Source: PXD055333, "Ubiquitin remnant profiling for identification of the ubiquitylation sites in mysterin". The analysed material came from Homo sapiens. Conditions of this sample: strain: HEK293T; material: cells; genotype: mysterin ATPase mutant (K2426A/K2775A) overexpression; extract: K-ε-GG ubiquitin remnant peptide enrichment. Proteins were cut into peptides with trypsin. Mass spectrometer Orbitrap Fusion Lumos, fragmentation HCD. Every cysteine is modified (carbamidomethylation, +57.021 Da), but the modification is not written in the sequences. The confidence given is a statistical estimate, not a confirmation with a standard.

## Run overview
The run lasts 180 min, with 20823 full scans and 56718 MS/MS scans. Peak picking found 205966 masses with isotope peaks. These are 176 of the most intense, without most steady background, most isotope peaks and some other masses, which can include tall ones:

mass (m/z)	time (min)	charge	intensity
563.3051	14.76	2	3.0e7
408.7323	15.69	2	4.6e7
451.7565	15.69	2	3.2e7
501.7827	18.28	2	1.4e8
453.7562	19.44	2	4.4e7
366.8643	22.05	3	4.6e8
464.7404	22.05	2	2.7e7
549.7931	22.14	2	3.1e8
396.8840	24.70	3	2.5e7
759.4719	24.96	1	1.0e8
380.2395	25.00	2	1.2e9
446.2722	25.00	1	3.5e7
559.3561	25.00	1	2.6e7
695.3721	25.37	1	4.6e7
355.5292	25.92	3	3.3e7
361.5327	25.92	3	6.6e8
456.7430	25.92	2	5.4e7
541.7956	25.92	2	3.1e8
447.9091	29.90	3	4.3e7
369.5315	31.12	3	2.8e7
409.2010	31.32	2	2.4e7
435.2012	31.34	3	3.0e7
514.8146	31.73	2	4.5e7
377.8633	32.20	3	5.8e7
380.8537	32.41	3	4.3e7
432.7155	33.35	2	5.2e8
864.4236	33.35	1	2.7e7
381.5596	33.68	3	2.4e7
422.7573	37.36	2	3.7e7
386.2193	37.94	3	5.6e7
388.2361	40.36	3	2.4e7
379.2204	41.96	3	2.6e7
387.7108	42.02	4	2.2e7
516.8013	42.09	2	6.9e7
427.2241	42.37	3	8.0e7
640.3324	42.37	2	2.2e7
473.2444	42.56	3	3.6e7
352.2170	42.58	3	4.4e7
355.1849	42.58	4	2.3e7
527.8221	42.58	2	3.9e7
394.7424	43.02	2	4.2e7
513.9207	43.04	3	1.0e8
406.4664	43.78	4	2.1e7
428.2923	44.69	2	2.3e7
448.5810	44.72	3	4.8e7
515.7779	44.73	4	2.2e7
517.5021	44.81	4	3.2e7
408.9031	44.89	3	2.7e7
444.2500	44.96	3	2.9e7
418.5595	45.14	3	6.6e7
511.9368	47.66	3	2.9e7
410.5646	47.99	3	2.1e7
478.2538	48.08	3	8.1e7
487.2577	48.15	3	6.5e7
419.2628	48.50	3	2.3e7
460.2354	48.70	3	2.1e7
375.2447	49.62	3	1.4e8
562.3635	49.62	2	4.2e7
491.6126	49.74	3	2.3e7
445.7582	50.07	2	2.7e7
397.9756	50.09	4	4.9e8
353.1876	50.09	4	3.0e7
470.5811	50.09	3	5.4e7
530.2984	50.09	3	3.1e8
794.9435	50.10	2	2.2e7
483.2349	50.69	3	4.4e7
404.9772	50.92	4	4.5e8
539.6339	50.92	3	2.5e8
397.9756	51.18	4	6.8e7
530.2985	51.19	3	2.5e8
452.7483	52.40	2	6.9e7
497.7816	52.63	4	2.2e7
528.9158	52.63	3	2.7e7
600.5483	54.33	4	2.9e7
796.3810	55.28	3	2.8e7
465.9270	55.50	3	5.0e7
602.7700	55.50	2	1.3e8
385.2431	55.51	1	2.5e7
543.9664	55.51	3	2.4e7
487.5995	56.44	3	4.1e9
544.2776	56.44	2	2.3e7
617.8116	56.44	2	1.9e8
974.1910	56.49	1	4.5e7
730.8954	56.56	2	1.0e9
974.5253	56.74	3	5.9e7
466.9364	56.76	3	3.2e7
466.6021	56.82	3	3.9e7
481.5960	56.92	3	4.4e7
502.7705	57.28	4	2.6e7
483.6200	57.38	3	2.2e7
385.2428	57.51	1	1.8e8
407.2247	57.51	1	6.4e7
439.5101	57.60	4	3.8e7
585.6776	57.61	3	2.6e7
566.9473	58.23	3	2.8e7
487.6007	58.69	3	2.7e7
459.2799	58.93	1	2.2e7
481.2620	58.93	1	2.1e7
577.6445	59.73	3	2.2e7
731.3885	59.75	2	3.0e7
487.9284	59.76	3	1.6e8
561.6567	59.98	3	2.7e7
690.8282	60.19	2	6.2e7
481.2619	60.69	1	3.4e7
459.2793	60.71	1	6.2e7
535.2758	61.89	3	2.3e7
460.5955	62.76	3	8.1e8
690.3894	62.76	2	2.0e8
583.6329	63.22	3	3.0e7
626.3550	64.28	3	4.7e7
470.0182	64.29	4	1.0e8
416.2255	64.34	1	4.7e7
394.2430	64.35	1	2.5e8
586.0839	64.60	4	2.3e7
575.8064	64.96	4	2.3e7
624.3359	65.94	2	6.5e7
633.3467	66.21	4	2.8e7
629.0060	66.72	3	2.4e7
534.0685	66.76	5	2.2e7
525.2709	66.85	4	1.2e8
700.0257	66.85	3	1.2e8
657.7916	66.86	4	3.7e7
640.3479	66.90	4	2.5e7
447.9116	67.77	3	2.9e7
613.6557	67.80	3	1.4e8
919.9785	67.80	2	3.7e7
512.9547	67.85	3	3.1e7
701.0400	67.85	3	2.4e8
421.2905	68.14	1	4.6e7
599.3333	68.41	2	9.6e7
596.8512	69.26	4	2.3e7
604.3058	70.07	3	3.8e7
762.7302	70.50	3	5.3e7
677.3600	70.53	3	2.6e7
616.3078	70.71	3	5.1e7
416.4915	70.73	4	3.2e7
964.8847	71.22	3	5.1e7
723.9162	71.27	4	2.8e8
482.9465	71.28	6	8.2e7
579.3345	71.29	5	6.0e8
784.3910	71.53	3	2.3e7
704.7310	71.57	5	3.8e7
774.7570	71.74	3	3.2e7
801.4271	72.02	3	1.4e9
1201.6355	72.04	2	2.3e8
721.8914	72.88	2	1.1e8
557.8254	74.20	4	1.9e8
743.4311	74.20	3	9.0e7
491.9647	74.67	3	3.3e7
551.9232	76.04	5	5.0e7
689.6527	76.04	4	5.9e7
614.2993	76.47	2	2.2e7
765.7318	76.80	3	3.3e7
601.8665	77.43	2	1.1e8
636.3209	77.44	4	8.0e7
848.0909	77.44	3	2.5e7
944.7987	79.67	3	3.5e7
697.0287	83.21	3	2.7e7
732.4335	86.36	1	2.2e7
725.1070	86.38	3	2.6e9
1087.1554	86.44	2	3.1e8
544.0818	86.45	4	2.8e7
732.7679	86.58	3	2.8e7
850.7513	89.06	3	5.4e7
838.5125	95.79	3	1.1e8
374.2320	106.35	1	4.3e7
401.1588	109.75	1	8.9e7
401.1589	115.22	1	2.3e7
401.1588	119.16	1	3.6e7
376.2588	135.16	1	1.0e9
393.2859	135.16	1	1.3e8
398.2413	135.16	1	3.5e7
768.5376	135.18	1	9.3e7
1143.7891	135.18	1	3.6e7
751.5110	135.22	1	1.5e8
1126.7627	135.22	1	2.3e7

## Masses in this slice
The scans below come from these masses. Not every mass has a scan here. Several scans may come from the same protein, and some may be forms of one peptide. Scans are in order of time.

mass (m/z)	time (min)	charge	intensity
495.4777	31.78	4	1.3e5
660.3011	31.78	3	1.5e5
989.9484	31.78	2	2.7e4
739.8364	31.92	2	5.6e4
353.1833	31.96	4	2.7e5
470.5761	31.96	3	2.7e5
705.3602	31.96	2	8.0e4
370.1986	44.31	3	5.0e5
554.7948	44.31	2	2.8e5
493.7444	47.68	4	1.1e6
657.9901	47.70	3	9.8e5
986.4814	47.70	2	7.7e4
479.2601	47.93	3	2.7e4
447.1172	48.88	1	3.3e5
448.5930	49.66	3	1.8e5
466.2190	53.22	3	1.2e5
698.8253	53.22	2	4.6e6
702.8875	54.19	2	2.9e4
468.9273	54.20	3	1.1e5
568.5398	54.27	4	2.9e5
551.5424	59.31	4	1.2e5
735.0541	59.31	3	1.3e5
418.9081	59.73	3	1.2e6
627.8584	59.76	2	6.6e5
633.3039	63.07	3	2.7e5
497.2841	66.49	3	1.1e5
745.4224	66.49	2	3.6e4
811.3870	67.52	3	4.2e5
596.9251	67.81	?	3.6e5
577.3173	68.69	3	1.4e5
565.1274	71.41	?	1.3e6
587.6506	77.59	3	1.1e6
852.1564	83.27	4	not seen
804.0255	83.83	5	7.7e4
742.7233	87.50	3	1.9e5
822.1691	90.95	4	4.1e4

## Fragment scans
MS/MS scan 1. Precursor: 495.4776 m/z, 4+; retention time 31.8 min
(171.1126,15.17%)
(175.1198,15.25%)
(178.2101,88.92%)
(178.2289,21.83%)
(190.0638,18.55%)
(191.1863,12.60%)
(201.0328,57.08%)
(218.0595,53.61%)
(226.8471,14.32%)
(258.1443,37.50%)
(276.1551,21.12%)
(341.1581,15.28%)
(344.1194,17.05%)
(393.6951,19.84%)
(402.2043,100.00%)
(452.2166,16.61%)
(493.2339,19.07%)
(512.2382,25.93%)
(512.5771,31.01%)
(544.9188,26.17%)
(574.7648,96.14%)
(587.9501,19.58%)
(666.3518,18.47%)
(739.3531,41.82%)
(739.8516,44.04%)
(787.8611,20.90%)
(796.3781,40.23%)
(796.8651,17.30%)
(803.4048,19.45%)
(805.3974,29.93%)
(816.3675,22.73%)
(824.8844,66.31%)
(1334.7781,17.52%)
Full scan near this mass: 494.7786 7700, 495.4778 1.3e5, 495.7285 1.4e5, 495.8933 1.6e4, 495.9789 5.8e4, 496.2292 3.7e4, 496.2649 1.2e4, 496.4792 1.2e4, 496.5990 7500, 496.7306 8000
Identified fragments:
| m/z | ion |
|---|---|
| 171.1126 | int(LG) |
| 190.0638 | a2 |
| 218.0595 | b2 |
| 258.1443 | y2-H2O |
| 276.1551 | y2 |
| 393.6951 | y6-NH3^2+ |
| 402.2043 | y6^2+ |
| 493.2339 | y11^3+ |
| 574.7648 | y9^2+ |
| 587.9501 | y14^3+ |
| 739.3531 | y11^2+ |
| 739.8516 | y11^2+ M+1 |
| 787.8611 | b13^2+ |
| 796.3781 | y12^2+ |
| 803.4048 | y6 |
| 816.3675 | y13-NH3^2+ |
| 824.8844 | y13^2+ |
Match: GCLGNSK(gg)TEDQRNEEK, probability 99%
Source protein: Guanine nucleotide-binding protein G(s) subunit alpha isoforms short (GNAS, P63092)

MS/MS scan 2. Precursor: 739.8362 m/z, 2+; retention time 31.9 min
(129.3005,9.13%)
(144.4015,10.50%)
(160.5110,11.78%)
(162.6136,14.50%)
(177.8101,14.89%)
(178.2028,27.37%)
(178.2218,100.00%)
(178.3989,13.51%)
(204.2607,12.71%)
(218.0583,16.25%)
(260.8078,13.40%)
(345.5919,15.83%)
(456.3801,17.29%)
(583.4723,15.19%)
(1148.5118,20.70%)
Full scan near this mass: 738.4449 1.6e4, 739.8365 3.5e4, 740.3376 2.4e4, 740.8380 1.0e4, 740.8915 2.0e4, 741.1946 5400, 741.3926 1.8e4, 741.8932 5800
Identified fragments:
| m/z | ion |
|---|---|
| 218.0583 | b2 |
| 1148.5118 | y9 |
Match: GCLGNSK(gg)TEDQR, probability 60%; or something unlisted, probability 40%
Source protein: Guanine nucleotide-binding protein G(s) subunit alpha isoforms short (GNAS, P63092), if the peptide is right

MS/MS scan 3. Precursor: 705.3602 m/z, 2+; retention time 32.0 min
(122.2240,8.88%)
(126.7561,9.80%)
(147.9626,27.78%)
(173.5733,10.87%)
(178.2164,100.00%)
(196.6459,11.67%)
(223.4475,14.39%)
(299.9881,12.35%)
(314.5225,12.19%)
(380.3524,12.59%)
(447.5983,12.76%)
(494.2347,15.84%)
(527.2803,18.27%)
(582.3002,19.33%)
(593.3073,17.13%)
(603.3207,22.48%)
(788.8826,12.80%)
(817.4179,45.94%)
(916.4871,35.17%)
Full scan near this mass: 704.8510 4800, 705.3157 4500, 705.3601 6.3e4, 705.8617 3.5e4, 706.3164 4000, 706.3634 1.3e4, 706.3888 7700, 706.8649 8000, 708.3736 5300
Identified fragments:
| m/z | ion |
|---|---|
| 494.2347 | b4 |
| 527.2803 | y8^2+ |
| 582.3002 | y9-H2O^2+ |
| 593.3073 | b5 |
| 603.3207 | y4 |
| 817.4179 | y6 |
| 916.4871 | y7 |
Match: VEQHVVDGK(gg)ER, probability 90%
Source protein: RNA-splicing ligase RtcB homolog (RTCB, Q9Y3I0)

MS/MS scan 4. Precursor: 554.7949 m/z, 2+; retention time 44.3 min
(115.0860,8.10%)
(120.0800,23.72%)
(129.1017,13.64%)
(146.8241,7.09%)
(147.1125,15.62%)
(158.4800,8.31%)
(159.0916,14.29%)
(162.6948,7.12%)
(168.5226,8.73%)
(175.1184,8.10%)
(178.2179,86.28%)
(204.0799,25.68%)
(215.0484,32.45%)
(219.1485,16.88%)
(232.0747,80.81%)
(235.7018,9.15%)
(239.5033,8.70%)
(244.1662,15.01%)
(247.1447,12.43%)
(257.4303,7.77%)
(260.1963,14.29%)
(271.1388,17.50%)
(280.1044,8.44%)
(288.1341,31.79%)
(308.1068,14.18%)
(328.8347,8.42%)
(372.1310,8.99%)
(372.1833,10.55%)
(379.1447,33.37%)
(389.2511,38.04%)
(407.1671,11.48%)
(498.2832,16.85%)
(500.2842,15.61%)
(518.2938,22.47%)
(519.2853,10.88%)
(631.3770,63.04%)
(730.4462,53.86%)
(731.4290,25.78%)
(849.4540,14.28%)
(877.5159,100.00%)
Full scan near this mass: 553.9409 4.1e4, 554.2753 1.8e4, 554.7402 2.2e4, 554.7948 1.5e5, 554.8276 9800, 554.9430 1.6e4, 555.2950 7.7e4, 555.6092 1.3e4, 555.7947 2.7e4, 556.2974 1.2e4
Identified fragments:
| m/z | ion |
|---|---|
| 120.0800 | F immonium |
| 129.1017 | y1-H2O |
| 147.1125 | y1 |
| 204.0799 | a2 |
| 219.1485 | int(FV-CO) |
| 232.0747 | b2 |
| 247.1447 | int(FV) |
| 308.1068 | int(CF) |
| 379.1447 | b3 |
| 389.2511 | y2 |
| 500.2842 | y3-H2O |
| 518.2938 | y3 |
| 631.3770 | y4 |
| 730.4462 | y5 |
| 877.5159 | y6 |
Match: ACFVLEK(gg)K, probability 98%
Source protein: Melanoma-associated antigen D1 (MAGED1, Q9Y5V3)

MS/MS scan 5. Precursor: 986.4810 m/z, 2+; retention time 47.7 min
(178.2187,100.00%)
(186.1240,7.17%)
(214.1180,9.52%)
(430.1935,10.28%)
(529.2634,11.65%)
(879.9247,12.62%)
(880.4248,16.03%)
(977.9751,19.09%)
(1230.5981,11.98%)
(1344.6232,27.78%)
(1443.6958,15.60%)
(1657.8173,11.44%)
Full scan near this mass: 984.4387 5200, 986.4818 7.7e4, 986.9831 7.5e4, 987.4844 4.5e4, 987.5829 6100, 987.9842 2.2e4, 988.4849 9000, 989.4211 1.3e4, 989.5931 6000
Identified fragments:
| m/z | ion |
|---|---|
| 186.1240 | a2 |
| 214.1180 | b2 |
| 430.1935 | b4 |
| 529.2634 | b5 |
| 879.9247 | y15^2+ |
| 880.4248 | y15^2+ M+1 |
| 977.9751 | precursor-NH3^2+ |
| 1230.5981 | y10 |
| 1344.6232 | y11 |
| 1443.6958 | y12 |
| 1657.8173 | y14 |
Match: NVTDVVNTCHDAGISK(gg)K, probability 90%
Source protein: RNA-splicing ligase RtcB homolog (RTCB, Q9Y3I0)

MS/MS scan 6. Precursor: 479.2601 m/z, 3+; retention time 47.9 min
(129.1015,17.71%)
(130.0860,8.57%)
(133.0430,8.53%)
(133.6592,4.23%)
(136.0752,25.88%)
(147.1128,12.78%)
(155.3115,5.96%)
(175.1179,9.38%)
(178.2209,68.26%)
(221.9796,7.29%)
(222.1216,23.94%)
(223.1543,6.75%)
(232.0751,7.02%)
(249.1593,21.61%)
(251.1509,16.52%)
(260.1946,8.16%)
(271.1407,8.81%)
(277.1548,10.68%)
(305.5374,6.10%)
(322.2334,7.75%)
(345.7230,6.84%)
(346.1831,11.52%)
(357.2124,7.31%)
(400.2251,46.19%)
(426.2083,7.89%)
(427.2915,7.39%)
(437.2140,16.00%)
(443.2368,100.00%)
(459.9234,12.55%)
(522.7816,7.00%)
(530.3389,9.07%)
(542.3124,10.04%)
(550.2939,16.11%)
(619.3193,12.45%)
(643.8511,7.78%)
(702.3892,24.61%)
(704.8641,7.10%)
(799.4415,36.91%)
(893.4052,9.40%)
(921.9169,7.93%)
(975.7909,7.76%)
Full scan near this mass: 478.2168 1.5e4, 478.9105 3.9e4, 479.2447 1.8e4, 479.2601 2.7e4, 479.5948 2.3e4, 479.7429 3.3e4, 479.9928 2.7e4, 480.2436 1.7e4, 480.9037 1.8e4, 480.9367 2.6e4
Identified fragments:
| m/z | ion |
|---|---|
| 175.1179 | y1 |
| 223.1543 | a2 |
| 251.1509 | b2 |
| 400.2251 | y6^2+ |
| 437.2140 | b4 |
| 530.3389 | y3 |
| 550.2939 | b5 |
| 619.3193 | b6-H2O |
| 702.3892 | y5 |
| 799.4415 | y6 |
Match: HIADLSPGDK(gg)LR, probability 99%
Source protein: NCK-interacting protein with SH3 domain (NCKIPSD, Q9NZQ3)

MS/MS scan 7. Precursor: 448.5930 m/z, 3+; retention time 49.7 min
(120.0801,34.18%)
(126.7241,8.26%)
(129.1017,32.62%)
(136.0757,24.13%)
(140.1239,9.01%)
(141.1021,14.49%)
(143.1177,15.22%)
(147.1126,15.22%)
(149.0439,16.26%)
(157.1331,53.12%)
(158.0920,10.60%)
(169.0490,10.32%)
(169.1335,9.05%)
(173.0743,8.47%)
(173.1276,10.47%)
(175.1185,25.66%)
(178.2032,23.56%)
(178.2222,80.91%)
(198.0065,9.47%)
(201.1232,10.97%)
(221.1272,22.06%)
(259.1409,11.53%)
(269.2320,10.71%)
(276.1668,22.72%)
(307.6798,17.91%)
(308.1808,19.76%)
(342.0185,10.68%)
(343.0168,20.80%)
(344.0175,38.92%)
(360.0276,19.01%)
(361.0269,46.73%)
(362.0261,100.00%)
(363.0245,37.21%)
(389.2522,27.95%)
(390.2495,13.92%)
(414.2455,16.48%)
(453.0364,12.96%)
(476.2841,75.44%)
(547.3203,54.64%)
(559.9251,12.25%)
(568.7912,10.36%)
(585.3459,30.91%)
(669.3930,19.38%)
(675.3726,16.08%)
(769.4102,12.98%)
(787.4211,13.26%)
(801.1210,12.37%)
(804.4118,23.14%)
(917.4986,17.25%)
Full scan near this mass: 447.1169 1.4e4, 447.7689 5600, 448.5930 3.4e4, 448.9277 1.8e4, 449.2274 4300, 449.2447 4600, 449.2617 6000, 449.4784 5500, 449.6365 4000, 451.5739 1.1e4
Identified fragments:
| m/z | ion |
|---|---|
| 157.1331 | a2 |
| 158.0920 | y1-NH3 |
| 175.1185 | y1 |
| 259.1409 | y2-NH3 |
| 276.1668 | y2 |
| 389.2522 | y3 |
| 476.2841 | y4 |
| 547.3203 | y5 |
| 669.3930 | b5 |
| 675.3726 | y6 |
| 804.4118 | y7 |
| 917.4986 | y8 |
Match: AIK(gg)IEQASLTR, probability 99%
Source protein: Antiviral innate immune response effector IFIT1 (IFIT1, P09914)

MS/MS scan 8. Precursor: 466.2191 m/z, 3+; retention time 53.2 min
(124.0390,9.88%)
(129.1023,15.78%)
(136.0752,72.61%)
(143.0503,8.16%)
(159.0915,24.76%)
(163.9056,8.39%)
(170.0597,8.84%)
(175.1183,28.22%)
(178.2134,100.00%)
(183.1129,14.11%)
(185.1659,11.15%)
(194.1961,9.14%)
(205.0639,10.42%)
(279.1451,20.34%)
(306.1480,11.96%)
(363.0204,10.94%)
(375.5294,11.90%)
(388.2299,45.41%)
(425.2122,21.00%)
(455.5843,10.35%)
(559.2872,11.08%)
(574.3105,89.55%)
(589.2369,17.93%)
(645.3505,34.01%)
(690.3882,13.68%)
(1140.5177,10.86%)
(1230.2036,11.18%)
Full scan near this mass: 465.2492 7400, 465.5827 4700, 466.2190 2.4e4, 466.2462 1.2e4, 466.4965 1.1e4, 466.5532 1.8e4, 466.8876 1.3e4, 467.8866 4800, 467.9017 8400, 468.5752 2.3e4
Identified fragments:
| m/z | ion |
|---|---|
| 136.0752 | Y immonium |
| 159.0915 | W immonium |
| 175.1183 | y1 |
| 205.0639 | b2 |
| 279.1451 | y4-NH3^2+ |
| 388.2299 | y3 |
| 574.3105 | y4 |
| 589.2369 | b7 |
| 645.3505 | y5 |
Match: GM(ox)AAAGNYAWVNR, probability 99%
Source protein: RNA-splicing ligase RtcB homolog (RTCB, Q9Y3I0)

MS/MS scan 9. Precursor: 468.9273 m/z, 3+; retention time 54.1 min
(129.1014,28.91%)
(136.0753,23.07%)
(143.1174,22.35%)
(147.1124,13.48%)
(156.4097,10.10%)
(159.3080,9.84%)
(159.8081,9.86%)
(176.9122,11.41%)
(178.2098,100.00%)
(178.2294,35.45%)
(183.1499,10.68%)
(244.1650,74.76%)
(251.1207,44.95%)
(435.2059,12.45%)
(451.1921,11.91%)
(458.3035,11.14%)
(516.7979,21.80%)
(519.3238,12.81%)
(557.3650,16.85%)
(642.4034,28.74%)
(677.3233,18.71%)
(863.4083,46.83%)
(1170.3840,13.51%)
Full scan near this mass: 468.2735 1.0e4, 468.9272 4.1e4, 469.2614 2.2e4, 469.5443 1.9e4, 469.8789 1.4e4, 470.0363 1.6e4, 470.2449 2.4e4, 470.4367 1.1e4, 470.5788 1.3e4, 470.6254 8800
Identified fragments:
| m/z | ion |
|---|---|
| 129.1014 | y1-H2O |
| 147.1124 | y1 |
| 244.1650 | y2 |
| 251.1207 | a2 |
| 458.3035 | y4 |
| 557.3650 | y5 |
Match: MFAQQK(gg)VTLPK, probability 90%
Source protein: Replication factor C subunit 2 (RFC2, P35250)

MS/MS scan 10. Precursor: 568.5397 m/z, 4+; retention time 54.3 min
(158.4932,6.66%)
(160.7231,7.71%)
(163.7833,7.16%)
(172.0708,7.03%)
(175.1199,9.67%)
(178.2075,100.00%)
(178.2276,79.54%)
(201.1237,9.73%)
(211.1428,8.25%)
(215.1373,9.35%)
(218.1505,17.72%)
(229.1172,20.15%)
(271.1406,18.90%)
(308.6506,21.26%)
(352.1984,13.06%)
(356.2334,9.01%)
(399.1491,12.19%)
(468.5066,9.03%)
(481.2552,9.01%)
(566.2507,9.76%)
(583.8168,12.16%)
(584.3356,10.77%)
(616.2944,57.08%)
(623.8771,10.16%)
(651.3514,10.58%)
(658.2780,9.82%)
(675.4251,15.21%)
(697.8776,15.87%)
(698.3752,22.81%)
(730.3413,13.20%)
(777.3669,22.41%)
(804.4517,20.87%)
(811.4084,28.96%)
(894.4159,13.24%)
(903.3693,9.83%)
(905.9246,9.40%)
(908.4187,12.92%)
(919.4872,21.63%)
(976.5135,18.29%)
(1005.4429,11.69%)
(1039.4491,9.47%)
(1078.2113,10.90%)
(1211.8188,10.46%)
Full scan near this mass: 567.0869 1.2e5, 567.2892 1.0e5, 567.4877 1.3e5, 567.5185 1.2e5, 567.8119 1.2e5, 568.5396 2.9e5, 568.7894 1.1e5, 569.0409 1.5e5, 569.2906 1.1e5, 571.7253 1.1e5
Identified fragments:
| m/z | ion |
|---|---|
| 201.1237 | a2 |
| 218.1505 | y2 |
| 229.1172 | b2 |
| 308.6506 | y6^2+ |
| 399.1491 | int(PDAD) |
| 584.3356 | b4 |
| 616.2944 | y6 |
| 697.8776 | b12^2+ |
| 698.3752 | b12^2+ M+1 |
| 730.3413 | y7 |
Match: VELK(gg)GTVRPANDFNPDADAK, probability 90%
Source protein: Annexin A6 (ANXA6, P08133)

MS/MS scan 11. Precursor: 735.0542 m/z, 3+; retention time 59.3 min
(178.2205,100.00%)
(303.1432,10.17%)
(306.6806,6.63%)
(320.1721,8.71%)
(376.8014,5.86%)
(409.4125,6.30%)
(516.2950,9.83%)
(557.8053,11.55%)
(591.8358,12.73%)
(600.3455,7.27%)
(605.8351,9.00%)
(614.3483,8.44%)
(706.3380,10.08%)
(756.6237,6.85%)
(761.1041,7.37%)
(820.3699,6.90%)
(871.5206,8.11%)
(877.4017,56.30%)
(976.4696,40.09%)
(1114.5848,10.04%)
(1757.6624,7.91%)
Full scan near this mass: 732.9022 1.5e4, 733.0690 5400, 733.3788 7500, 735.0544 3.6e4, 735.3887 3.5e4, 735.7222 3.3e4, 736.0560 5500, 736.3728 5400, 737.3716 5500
Identified fragments:
| m/z | ion |
|---|---|
| 303.1432 | b2-NH3 |
| 320.1721 | b2 |
| 516.2950 | b4 |
| 557.8053 | b8^2+ |
| 605.8351 | b9-NH3^2+ |
| 614.3483 | b9^2+ |
| 706.3380 | y6 |
| 871.5206 | b6 |
| 877.4017 | y8 |
| 976.4696 | y9 |
Match: YRPVK(gg)LNEIVGNEDTVSR, probability 90%
Source protein: Replication factor C subunit 2 (RFC2, P35250)

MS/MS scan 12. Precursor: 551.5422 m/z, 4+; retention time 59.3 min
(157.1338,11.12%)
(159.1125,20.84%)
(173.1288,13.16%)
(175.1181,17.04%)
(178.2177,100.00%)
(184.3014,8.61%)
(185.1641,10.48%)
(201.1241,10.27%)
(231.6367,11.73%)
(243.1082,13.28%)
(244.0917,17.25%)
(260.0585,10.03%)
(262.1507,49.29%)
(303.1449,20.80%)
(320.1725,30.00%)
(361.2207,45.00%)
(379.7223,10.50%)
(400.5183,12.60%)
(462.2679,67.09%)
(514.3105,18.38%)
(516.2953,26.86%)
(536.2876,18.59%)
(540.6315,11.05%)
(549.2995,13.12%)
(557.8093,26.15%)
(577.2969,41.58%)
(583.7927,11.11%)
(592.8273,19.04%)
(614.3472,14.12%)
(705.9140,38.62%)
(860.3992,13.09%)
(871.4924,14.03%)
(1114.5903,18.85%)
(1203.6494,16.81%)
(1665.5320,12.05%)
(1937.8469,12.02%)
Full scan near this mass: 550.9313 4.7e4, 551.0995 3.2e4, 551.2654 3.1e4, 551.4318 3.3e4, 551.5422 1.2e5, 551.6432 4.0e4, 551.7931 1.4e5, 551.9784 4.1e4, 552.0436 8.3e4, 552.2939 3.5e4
Same neutral mass as scan 11, in a different charge state and at about the same time. Shared peaks include scan 11's b2, b4, b8^2+ and b9^2+.
Identified fragments:
| m/z | ion |
|---|---|
| 173.1288 | int(TV-CO) |
| 175.1181 | y1 |
| 201.1241 | int(TV) |
| 231.6367 | y4^2+ |
| 244.0917 | int(NE) |
| 262.1507 | y2 |
| 303.1449 | b2-NH3 |
| 320.1725 | b2 |
| 361.2207 | y3 |
| 379.7223 | b5^2+ |
| 462.2679 | y4 |
| 516.2953 | b4 |
| 549.2995 | b8-NH3^2+ |
| 557.8093 | b8^2+ |
| 577.2969 | y5 |
| 614.3472 | b9^2+ |
| 1114.5903 | b8 |
Match: YRPVK(gg)LNEIVGNEDTVSR, probability 99%
Source protein: Replication factor C subunit 2 (RFC2, P35250)

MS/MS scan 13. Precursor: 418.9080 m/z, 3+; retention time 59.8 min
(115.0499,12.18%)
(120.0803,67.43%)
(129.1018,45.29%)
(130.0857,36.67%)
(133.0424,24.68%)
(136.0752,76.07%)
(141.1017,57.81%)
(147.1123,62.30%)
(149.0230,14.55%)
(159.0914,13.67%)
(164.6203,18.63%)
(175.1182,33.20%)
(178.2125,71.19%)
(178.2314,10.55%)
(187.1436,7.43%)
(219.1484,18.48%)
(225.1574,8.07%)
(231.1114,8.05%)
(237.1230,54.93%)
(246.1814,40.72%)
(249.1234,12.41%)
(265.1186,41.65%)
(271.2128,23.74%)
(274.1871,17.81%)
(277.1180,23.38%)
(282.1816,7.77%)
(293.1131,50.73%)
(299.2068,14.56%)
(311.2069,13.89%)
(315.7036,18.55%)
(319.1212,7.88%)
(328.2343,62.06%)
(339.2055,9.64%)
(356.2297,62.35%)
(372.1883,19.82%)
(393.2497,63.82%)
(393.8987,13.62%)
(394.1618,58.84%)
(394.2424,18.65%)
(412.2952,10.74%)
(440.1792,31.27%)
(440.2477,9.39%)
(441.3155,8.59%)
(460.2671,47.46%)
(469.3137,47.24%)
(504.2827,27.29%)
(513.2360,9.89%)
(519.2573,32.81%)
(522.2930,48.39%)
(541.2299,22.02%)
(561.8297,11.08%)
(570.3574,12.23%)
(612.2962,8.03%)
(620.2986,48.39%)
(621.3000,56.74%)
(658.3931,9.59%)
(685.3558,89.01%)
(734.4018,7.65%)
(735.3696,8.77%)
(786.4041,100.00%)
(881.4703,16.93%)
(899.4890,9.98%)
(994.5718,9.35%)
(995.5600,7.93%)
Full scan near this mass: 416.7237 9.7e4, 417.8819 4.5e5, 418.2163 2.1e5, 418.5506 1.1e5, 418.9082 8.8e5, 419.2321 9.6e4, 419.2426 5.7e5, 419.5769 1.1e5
Identified fragments:
| m/z | ion |
|---|---|
| 120.0803 | F immonium |
| 129.1018 | y1-H2O |
| 130.0857 | y1-NH3 |
| 136.0752 | Y immonium |
| 147.1123 | y1 |
| 237.1230 | int(TY-CO) |
| 246.1814 | y2 |
| 249.1234 | int(EF-CO) |
| 265.1186 | int(TY) |
| 277.1180 | int(EF) |
| 293.1131 | int(YE) |
| 328.2343 | a2 |
| 339.2055 | b2-NH3 |
| 356.2297 | b2 |
| 393.2497 | y3 |
| 394.1618 | int(TYE) |
| 440.1792 | int(YEF) |
| 441.3155 | a3 |
| 469.3137 | b3 |
| 504.2827 | y4-H2O |
| 522.2930 | y4 |
| 541.2299 | int(TYEF) |
| 570.3574 | b4 |
| 685.3558 | y5 |
| 786.4041 | y6 |
| 881.4703 | y7-H2O |
| 899.4890 | y7 |
Match: K(gg)LLTYEFVK, probability 99%
Source protein: Melanoma-associated antigen D1 (MAGED1, Q9Y5V3)

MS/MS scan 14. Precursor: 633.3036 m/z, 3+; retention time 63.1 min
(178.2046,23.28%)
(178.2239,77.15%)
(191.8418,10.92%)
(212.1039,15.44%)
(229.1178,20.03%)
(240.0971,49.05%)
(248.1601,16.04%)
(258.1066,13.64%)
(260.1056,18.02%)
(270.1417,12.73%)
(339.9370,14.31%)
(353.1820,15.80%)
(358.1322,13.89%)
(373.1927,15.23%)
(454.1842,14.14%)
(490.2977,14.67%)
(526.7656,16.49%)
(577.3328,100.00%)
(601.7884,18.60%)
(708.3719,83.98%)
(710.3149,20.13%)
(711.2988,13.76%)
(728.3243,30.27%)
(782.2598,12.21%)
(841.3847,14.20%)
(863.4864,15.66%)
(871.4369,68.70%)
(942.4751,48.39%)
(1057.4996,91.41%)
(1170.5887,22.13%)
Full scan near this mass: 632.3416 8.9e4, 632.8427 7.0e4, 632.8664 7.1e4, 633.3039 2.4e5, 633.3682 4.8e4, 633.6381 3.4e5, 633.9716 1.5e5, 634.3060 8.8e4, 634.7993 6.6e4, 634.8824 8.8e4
Identified fragments:
| m/z | ion |
|---|---|
| 229.1178 | int(LD) |
| 240.0971 | b2-H2O |
| 248.1601 | y2 |
| 258.1066 | b2 |
| 353.1820 | b3-H2O |
| 490.2977 | y3 |
| 577.3328 | y4 |
| 708.3719 | y5 |
| 710.3149 | b6-H2O |
| 711.2988 | b6-NH3 |
| 728.3243 | b6 |
| 871.4369 | y6 |
| 942.4751 | y7 |
| 1057.4996 | y8 |
| 1170.5887 | y9 |
Match: EQLDNQLDAYMSK(gg)TK, probability 99%
Source protein: Chromatin target of PRMT1 protein (CHTOP, Q9Y3Y2)

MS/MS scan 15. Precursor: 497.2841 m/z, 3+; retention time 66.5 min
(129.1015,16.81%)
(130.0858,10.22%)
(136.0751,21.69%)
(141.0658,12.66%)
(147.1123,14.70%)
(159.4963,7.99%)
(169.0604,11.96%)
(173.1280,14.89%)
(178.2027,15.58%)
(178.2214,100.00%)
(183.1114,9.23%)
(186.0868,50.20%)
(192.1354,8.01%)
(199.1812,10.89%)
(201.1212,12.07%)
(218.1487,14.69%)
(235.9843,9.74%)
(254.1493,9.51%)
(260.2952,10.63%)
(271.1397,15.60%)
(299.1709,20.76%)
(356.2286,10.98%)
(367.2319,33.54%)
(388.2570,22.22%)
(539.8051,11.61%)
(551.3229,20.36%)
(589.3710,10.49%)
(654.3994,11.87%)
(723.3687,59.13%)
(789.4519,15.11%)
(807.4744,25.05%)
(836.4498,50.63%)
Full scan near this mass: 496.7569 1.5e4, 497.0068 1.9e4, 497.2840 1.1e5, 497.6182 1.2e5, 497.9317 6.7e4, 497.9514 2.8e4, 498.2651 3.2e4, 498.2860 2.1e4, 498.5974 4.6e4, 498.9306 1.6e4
Identified fragments:
| m/z | ion |
|---|---|
| 129.1015 | y1-H2O |
| 130.0858 | y1-NH3 |
| 136.0751 | Y immonium |
| 147.1123 | y1 |
| 169.0604 | b2-NH3 |
| 186.0868 | b2 |
| 201.1212 | y2-NH3 |
| 218.1487 | y2 |
| 299.1709 | b3 |
| 356.2286 | int(IK(gg)) |
| 388.2570 | y4 |
| 539.8051 | y9^2+ |
| 551.3229 | y5 |
| 654.3994 | b5 |
| 723.3687 | y7 |
| 807.4744 | b7-NH3 |
| 836.4498 | y8 |
Match: ANLIK(gg)LGDYGLAK, probability 99%
Source protein: Serine/threonine-protein kinase Nek9 (NEK9, Q8TD19)

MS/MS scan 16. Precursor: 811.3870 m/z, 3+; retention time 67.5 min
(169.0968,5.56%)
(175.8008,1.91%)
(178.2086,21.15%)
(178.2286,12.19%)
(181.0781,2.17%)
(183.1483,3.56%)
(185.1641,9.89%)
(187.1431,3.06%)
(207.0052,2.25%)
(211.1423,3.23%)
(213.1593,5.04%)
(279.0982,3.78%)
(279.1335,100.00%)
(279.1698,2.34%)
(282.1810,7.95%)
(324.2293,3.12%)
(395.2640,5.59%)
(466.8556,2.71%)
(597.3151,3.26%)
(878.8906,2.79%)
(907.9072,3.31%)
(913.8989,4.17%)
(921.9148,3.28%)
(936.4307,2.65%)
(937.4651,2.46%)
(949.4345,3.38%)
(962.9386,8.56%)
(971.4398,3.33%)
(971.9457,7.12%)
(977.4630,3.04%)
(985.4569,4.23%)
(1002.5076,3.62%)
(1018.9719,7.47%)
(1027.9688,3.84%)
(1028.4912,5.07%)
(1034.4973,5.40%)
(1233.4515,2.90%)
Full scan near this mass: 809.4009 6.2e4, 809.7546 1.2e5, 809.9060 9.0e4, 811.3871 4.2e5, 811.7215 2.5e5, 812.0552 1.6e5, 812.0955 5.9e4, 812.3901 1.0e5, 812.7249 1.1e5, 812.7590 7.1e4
Identified fragments:
| m/z | ion |
|---|---|
| 977.4630 | b15^2+ |
| 1034.4973 | b8 |
Match: YK(gg)NAAQMLTRDRDFENSMK, probability 30%; or YKNAAQMLTRDRDFENSMK(gg), probability 30%; or something unlisted, probability 40%
Source protein: Diacylglycerol kinase kappa (DGKK, Q5KSL6), if the peptide is right

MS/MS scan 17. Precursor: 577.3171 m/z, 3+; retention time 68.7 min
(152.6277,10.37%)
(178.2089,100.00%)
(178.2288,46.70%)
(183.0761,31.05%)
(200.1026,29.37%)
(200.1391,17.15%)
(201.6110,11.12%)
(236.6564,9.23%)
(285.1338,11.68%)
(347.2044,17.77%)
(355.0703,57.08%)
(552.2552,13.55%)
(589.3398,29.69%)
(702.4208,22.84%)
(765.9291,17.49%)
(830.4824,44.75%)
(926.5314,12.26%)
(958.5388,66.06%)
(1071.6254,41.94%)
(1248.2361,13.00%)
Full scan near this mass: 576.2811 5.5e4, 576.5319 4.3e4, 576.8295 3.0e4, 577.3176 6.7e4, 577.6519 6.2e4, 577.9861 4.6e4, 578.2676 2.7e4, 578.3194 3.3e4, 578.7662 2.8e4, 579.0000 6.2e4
Identified fragments:
| m/z | ion |
|---|---|
| 183.0761 | b2-NH3 |
| 200.1026 | b2 |
| 347.2044 | y3 |
| 589.3398 | y4 |
| 702.4208 | y5 |
| 765.9291 | y12^2+ |
| 830.4824 | y6 |
| 958.5388 | y7 |
| 1071.6254 | y8 |
Match: AQMTNILQQIK(gg)TAR, probability 99%
Source protein: RING finger protein 214 (RNF214, Q8ND24)

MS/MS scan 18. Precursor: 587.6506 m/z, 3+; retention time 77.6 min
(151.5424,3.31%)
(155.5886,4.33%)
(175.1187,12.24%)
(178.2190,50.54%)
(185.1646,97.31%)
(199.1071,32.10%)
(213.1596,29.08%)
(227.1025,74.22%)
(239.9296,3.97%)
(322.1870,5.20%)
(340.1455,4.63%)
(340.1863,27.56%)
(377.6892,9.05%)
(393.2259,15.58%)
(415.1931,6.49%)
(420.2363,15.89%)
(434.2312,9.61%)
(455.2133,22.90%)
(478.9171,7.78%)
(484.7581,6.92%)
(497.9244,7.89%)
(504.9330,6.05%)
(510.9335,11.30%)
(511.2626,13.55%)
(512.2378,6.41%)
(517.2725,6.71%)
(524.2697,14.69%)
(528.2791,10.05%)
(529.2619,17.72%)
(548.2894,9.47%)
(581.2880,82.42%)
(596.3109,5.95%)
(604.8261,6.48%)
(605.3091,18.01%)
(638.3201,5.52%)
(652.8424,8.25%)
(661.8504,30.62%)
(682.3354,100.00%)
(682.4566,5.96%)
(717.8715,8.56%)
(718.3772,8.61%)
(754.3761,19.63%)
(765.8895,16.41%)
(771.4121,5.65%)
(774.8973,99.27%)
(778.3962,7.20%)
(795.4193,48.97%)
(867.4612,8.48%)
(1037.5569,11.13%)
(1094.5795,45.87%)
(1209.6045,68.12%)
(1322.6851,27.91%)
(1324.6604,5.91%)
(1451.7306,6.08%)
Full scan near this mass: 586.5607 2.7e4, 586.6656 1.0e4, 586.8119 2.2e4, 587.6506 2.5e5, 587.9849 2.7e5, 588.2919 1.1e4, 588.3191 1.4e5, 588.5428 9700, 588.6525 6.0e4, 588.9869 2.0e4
Identified fragments: none made
Match: unidentified

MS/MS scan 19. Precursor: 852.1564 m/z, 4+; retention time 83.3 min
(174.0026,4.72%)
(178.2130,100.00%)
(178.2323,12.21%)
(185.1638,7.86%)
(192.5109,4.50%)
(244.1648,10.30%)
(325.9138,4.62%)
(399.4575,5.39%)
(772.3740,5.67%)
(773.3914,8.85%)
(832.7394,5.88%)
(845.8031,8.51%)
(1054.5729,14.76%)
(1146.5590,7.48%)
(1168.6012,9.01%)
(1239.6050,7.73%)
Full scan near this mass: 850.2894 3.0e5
Identified fragments:
| m/z | ion |
|---|---|
| 244.1648 | y2 |
| 1054.5729 | y8 |
| 1168.6012 | y9 |
Match: VKPEELESFCEGGMLDSDTLNPDWK(gg)GIPK, probability 55%; or VK(gg)PEELESFCEGGMLDSDTLNPDWKGIPK, probability 5%; or something unlisted, probability 40%
Source protein: SR-related and CTD-associated factor 4 (SCAF4, O95104), if the peptide is right

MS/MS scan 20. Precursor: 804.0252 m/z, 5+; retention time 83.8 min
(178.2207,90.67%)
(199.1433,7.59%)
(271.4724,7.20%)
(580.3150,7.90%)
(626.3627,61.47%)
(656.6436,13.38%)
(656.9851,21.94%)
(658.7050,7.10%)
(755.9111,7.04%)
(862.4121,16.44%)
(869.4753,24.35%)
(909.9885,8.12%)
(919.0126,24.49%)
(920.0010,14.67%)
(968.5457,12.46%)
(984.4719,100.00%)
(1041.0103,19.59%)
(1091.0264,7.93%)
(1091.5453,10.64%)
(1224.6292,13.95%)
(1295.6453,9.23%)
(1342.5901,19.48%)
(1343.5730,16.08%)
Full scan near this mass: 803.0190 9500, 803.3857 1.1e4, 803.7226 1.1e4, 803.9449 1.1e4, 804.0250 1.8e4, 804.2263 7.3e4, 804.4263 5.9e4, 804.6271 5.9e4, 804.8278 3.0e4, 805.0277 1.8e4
Identified fragments: none made
Match: unknown

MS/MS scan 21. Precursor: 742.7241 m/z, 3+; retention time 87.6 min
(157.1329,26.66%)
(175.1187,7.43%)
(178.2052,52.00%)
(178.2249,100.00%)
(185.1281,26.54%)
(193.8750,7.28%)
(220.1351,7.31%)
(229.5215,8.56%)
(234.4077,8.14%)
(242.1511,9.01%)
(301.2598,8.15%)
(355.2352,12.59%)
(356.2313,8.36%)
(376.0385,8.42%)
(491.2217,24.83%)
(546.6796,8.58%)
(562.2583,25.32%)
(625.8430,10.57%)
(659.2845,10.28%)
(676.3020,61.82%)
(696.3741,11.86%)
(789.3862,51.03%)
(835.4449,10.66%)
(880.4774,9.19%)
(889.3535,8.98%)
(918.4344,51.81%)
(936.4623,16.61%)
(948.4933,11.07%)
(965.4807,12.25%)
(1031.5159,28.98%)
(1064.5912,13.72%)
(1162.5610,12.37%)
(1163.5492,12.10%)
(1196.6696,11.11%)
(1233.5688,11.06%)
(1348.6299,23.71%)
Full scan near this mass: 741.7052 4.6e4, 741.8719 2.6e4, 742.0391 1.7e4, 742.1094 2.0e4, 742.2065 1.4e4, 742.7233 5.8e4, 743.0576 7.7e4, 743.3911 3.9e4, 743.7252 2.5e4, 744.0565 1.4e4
Identified fragments:
| m/z | ion |
|---|---|
| 157.1329 | a2 |
| 175.1187 | y1 |
| 185.1281 | b2 |
| 355.2352 | b4 |
| 356.2313 | int(LK(gg)) |
| 491.2217 | y4 |
| 562.2583 | y5 |
| 659.2845 | y6-NH3 |
| 676.3020 | y6 |
| 789.3862 | y7 |
| 918.4344 | y8 |
| 936.4623 | y16^2+ |
| 1031.5159 | y9 |
| 1064.5912 | b10 |
| 1162.5610 | y10 |
| 1233.5688 | y11 |
| 1348.6299 | y12 |
Match: ALLGPALK(gg)DAMLELNASNDR, probability 98%
Source protein: Replication factor C subunit 2 (RFC2, P35250)

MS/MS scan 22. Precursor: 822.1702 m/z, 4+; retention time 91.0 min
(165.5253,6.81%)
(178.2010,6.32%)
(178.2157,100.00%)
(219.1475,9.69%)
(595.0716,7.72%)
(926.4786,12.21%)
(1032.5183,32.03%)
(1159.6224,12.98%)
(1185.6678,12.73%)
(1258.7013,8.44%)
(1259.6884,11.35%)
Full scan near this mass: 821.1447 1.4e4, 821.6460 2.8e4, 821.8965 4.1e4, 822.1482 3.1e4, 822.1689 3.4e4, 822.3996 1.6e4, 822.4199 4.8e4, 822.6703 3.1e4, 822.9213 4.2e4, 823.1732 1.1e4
Identified fragments:
| m/z | ion |
|---|---|
| 926.4786 | y16^2+ |
| 1032.5183 | y18^2+ |
| 1159.6224 | y10 |
| 1258.7013 | y11 |
Match: QAFAK(gg)VFNTTPDDLDLHVIYDVSHNIAK, probability 60%; or something unlisted, probability 40%
Source protein: RNA-splicing ligase RtcB homolog (RTCB, Q9Y3I0), if the peptide is right

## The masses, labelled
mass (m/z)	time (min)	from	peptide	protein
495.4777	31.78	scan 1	GCLGNSK(gg)TEDQRNEEK	GNAS
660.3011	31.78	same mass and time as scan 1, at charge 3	GCLGNSK(gg)TEDQRNEEK	GNAS
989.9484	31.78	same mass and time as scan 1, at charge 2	GCLGNSK(gg)TEDQRNEEK	GNAS
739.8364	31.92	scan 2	GCLGNSK(gg)TEDQR (uncertain)	GNAS, if the peptide is right
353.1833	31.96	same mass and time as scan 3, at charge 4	VEQHVVDGK(gg)ER	RTCB
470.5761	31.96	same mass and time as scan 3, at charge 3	VEQHVVDGK(gg)ER	RTCB
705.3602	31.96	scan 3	VEQHVVDGK(gg)ER	RTCB
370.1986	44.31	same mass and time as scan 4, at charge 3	ACFVLEK(gg)K	MAGED1
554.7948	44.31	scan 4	ACFVLEK(gg)K	MAGED1
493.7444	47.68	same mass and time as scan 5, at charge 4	NVTDVVNTCHDAGISK(gg)K	RTCB
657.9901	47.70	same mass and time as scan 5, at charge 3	NVTDVVNTCHDAGISK(gg)K	RTCB
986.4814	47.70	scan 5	NVTDVVNTCHDAGISK(gg)K	RTCB
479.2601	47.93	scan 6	HIADLSPGDK(gg)LR	NCKIPSD
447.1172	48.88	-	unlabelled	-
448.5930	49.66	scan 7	AIK(gg)IEQASLTR	IFIT1
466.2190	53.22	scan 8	GM(ox)AAAGNYAWVNR	RTCB
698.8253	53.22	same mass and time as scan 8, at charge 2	GM(ox)AAAGNYAWVNR	RTCB
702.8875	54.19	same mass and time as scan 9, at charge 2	MFAQQK(gg)VTLPK	RFC2
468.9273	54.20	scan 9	MFAQQK(gg)VTLPK	RFC2
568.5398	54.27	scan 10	VELK(gg)GTVRPANDFNPDADAK	ANXA6
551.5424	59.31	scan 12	YRPVK(gg)LNEIVGNEDTVSR	RFC2
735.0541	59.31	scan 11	YRPVK(gg)LNEIVGNEDTVSR	RFC2
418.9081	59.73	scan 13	K(gg)LLTYEFVK	MAGED1
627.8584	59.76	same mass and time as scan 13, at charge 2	K(gg)LLTYEFVK	MAGED1
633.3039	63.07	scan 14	EQLDNQLDAYMSK(gg)TK	CHTOP
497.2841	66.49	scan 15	ANLIK(gg)LGDYGLAK	NEK9
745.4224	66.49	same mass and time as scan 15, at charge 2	ANLIK(gg)LGDYGLAK	NEK9
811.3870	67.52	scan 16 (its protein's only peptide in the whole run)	YK(gg)NAAQMLTRDRDFENSMK (only a guess)	DGKK, if the peptide is right (rests on one peptide)
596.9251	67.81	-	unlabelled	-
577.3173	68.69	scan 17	AQMTNILQQIK(gg)TAR	RNF214
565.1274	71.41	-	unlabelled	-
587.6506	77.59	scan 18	unlabelled	-
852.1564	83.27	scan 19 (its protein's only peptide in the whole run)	VKPEELESFCEGGMLDSDTLNPDWK(gg)GIPK (uncertain)	SCAF4, if the peptide is right (rests on one peptide)
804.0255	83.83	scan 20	unlabelled	-
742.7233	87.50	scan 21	ALLGPALK(gg)DAMLELNASNDR	RFC2
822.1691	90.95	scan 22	QAFAK(gg)VFNTTPDDLDLHVIYDVSHNIAK (uncertain)	RTCB, if the peptide is right

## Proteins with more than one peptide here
- Scans 3, 5 and 8: 3 peptides of RNA-splicing ligase RtcB homolog (RTCB, Q9Y3I0). These scans cover residues 309-321, 358-368 and 477-493 of its 505 residues. Scan 22 may belong here too.
- Scans 4 and 13: 2 peptides of Melanoma-associated antigen D1 (MAGED1, Q9Y5V3). These scans cover residues 516-523 and 605-613 of its 778 residues.
- Scans 9, 11, 12 and 21: 3 peptides of Replication factor C subunit 2 (RFC2, P35250). These scans cover residues 42-59, 92-111 and 122-132 of its 354 residues.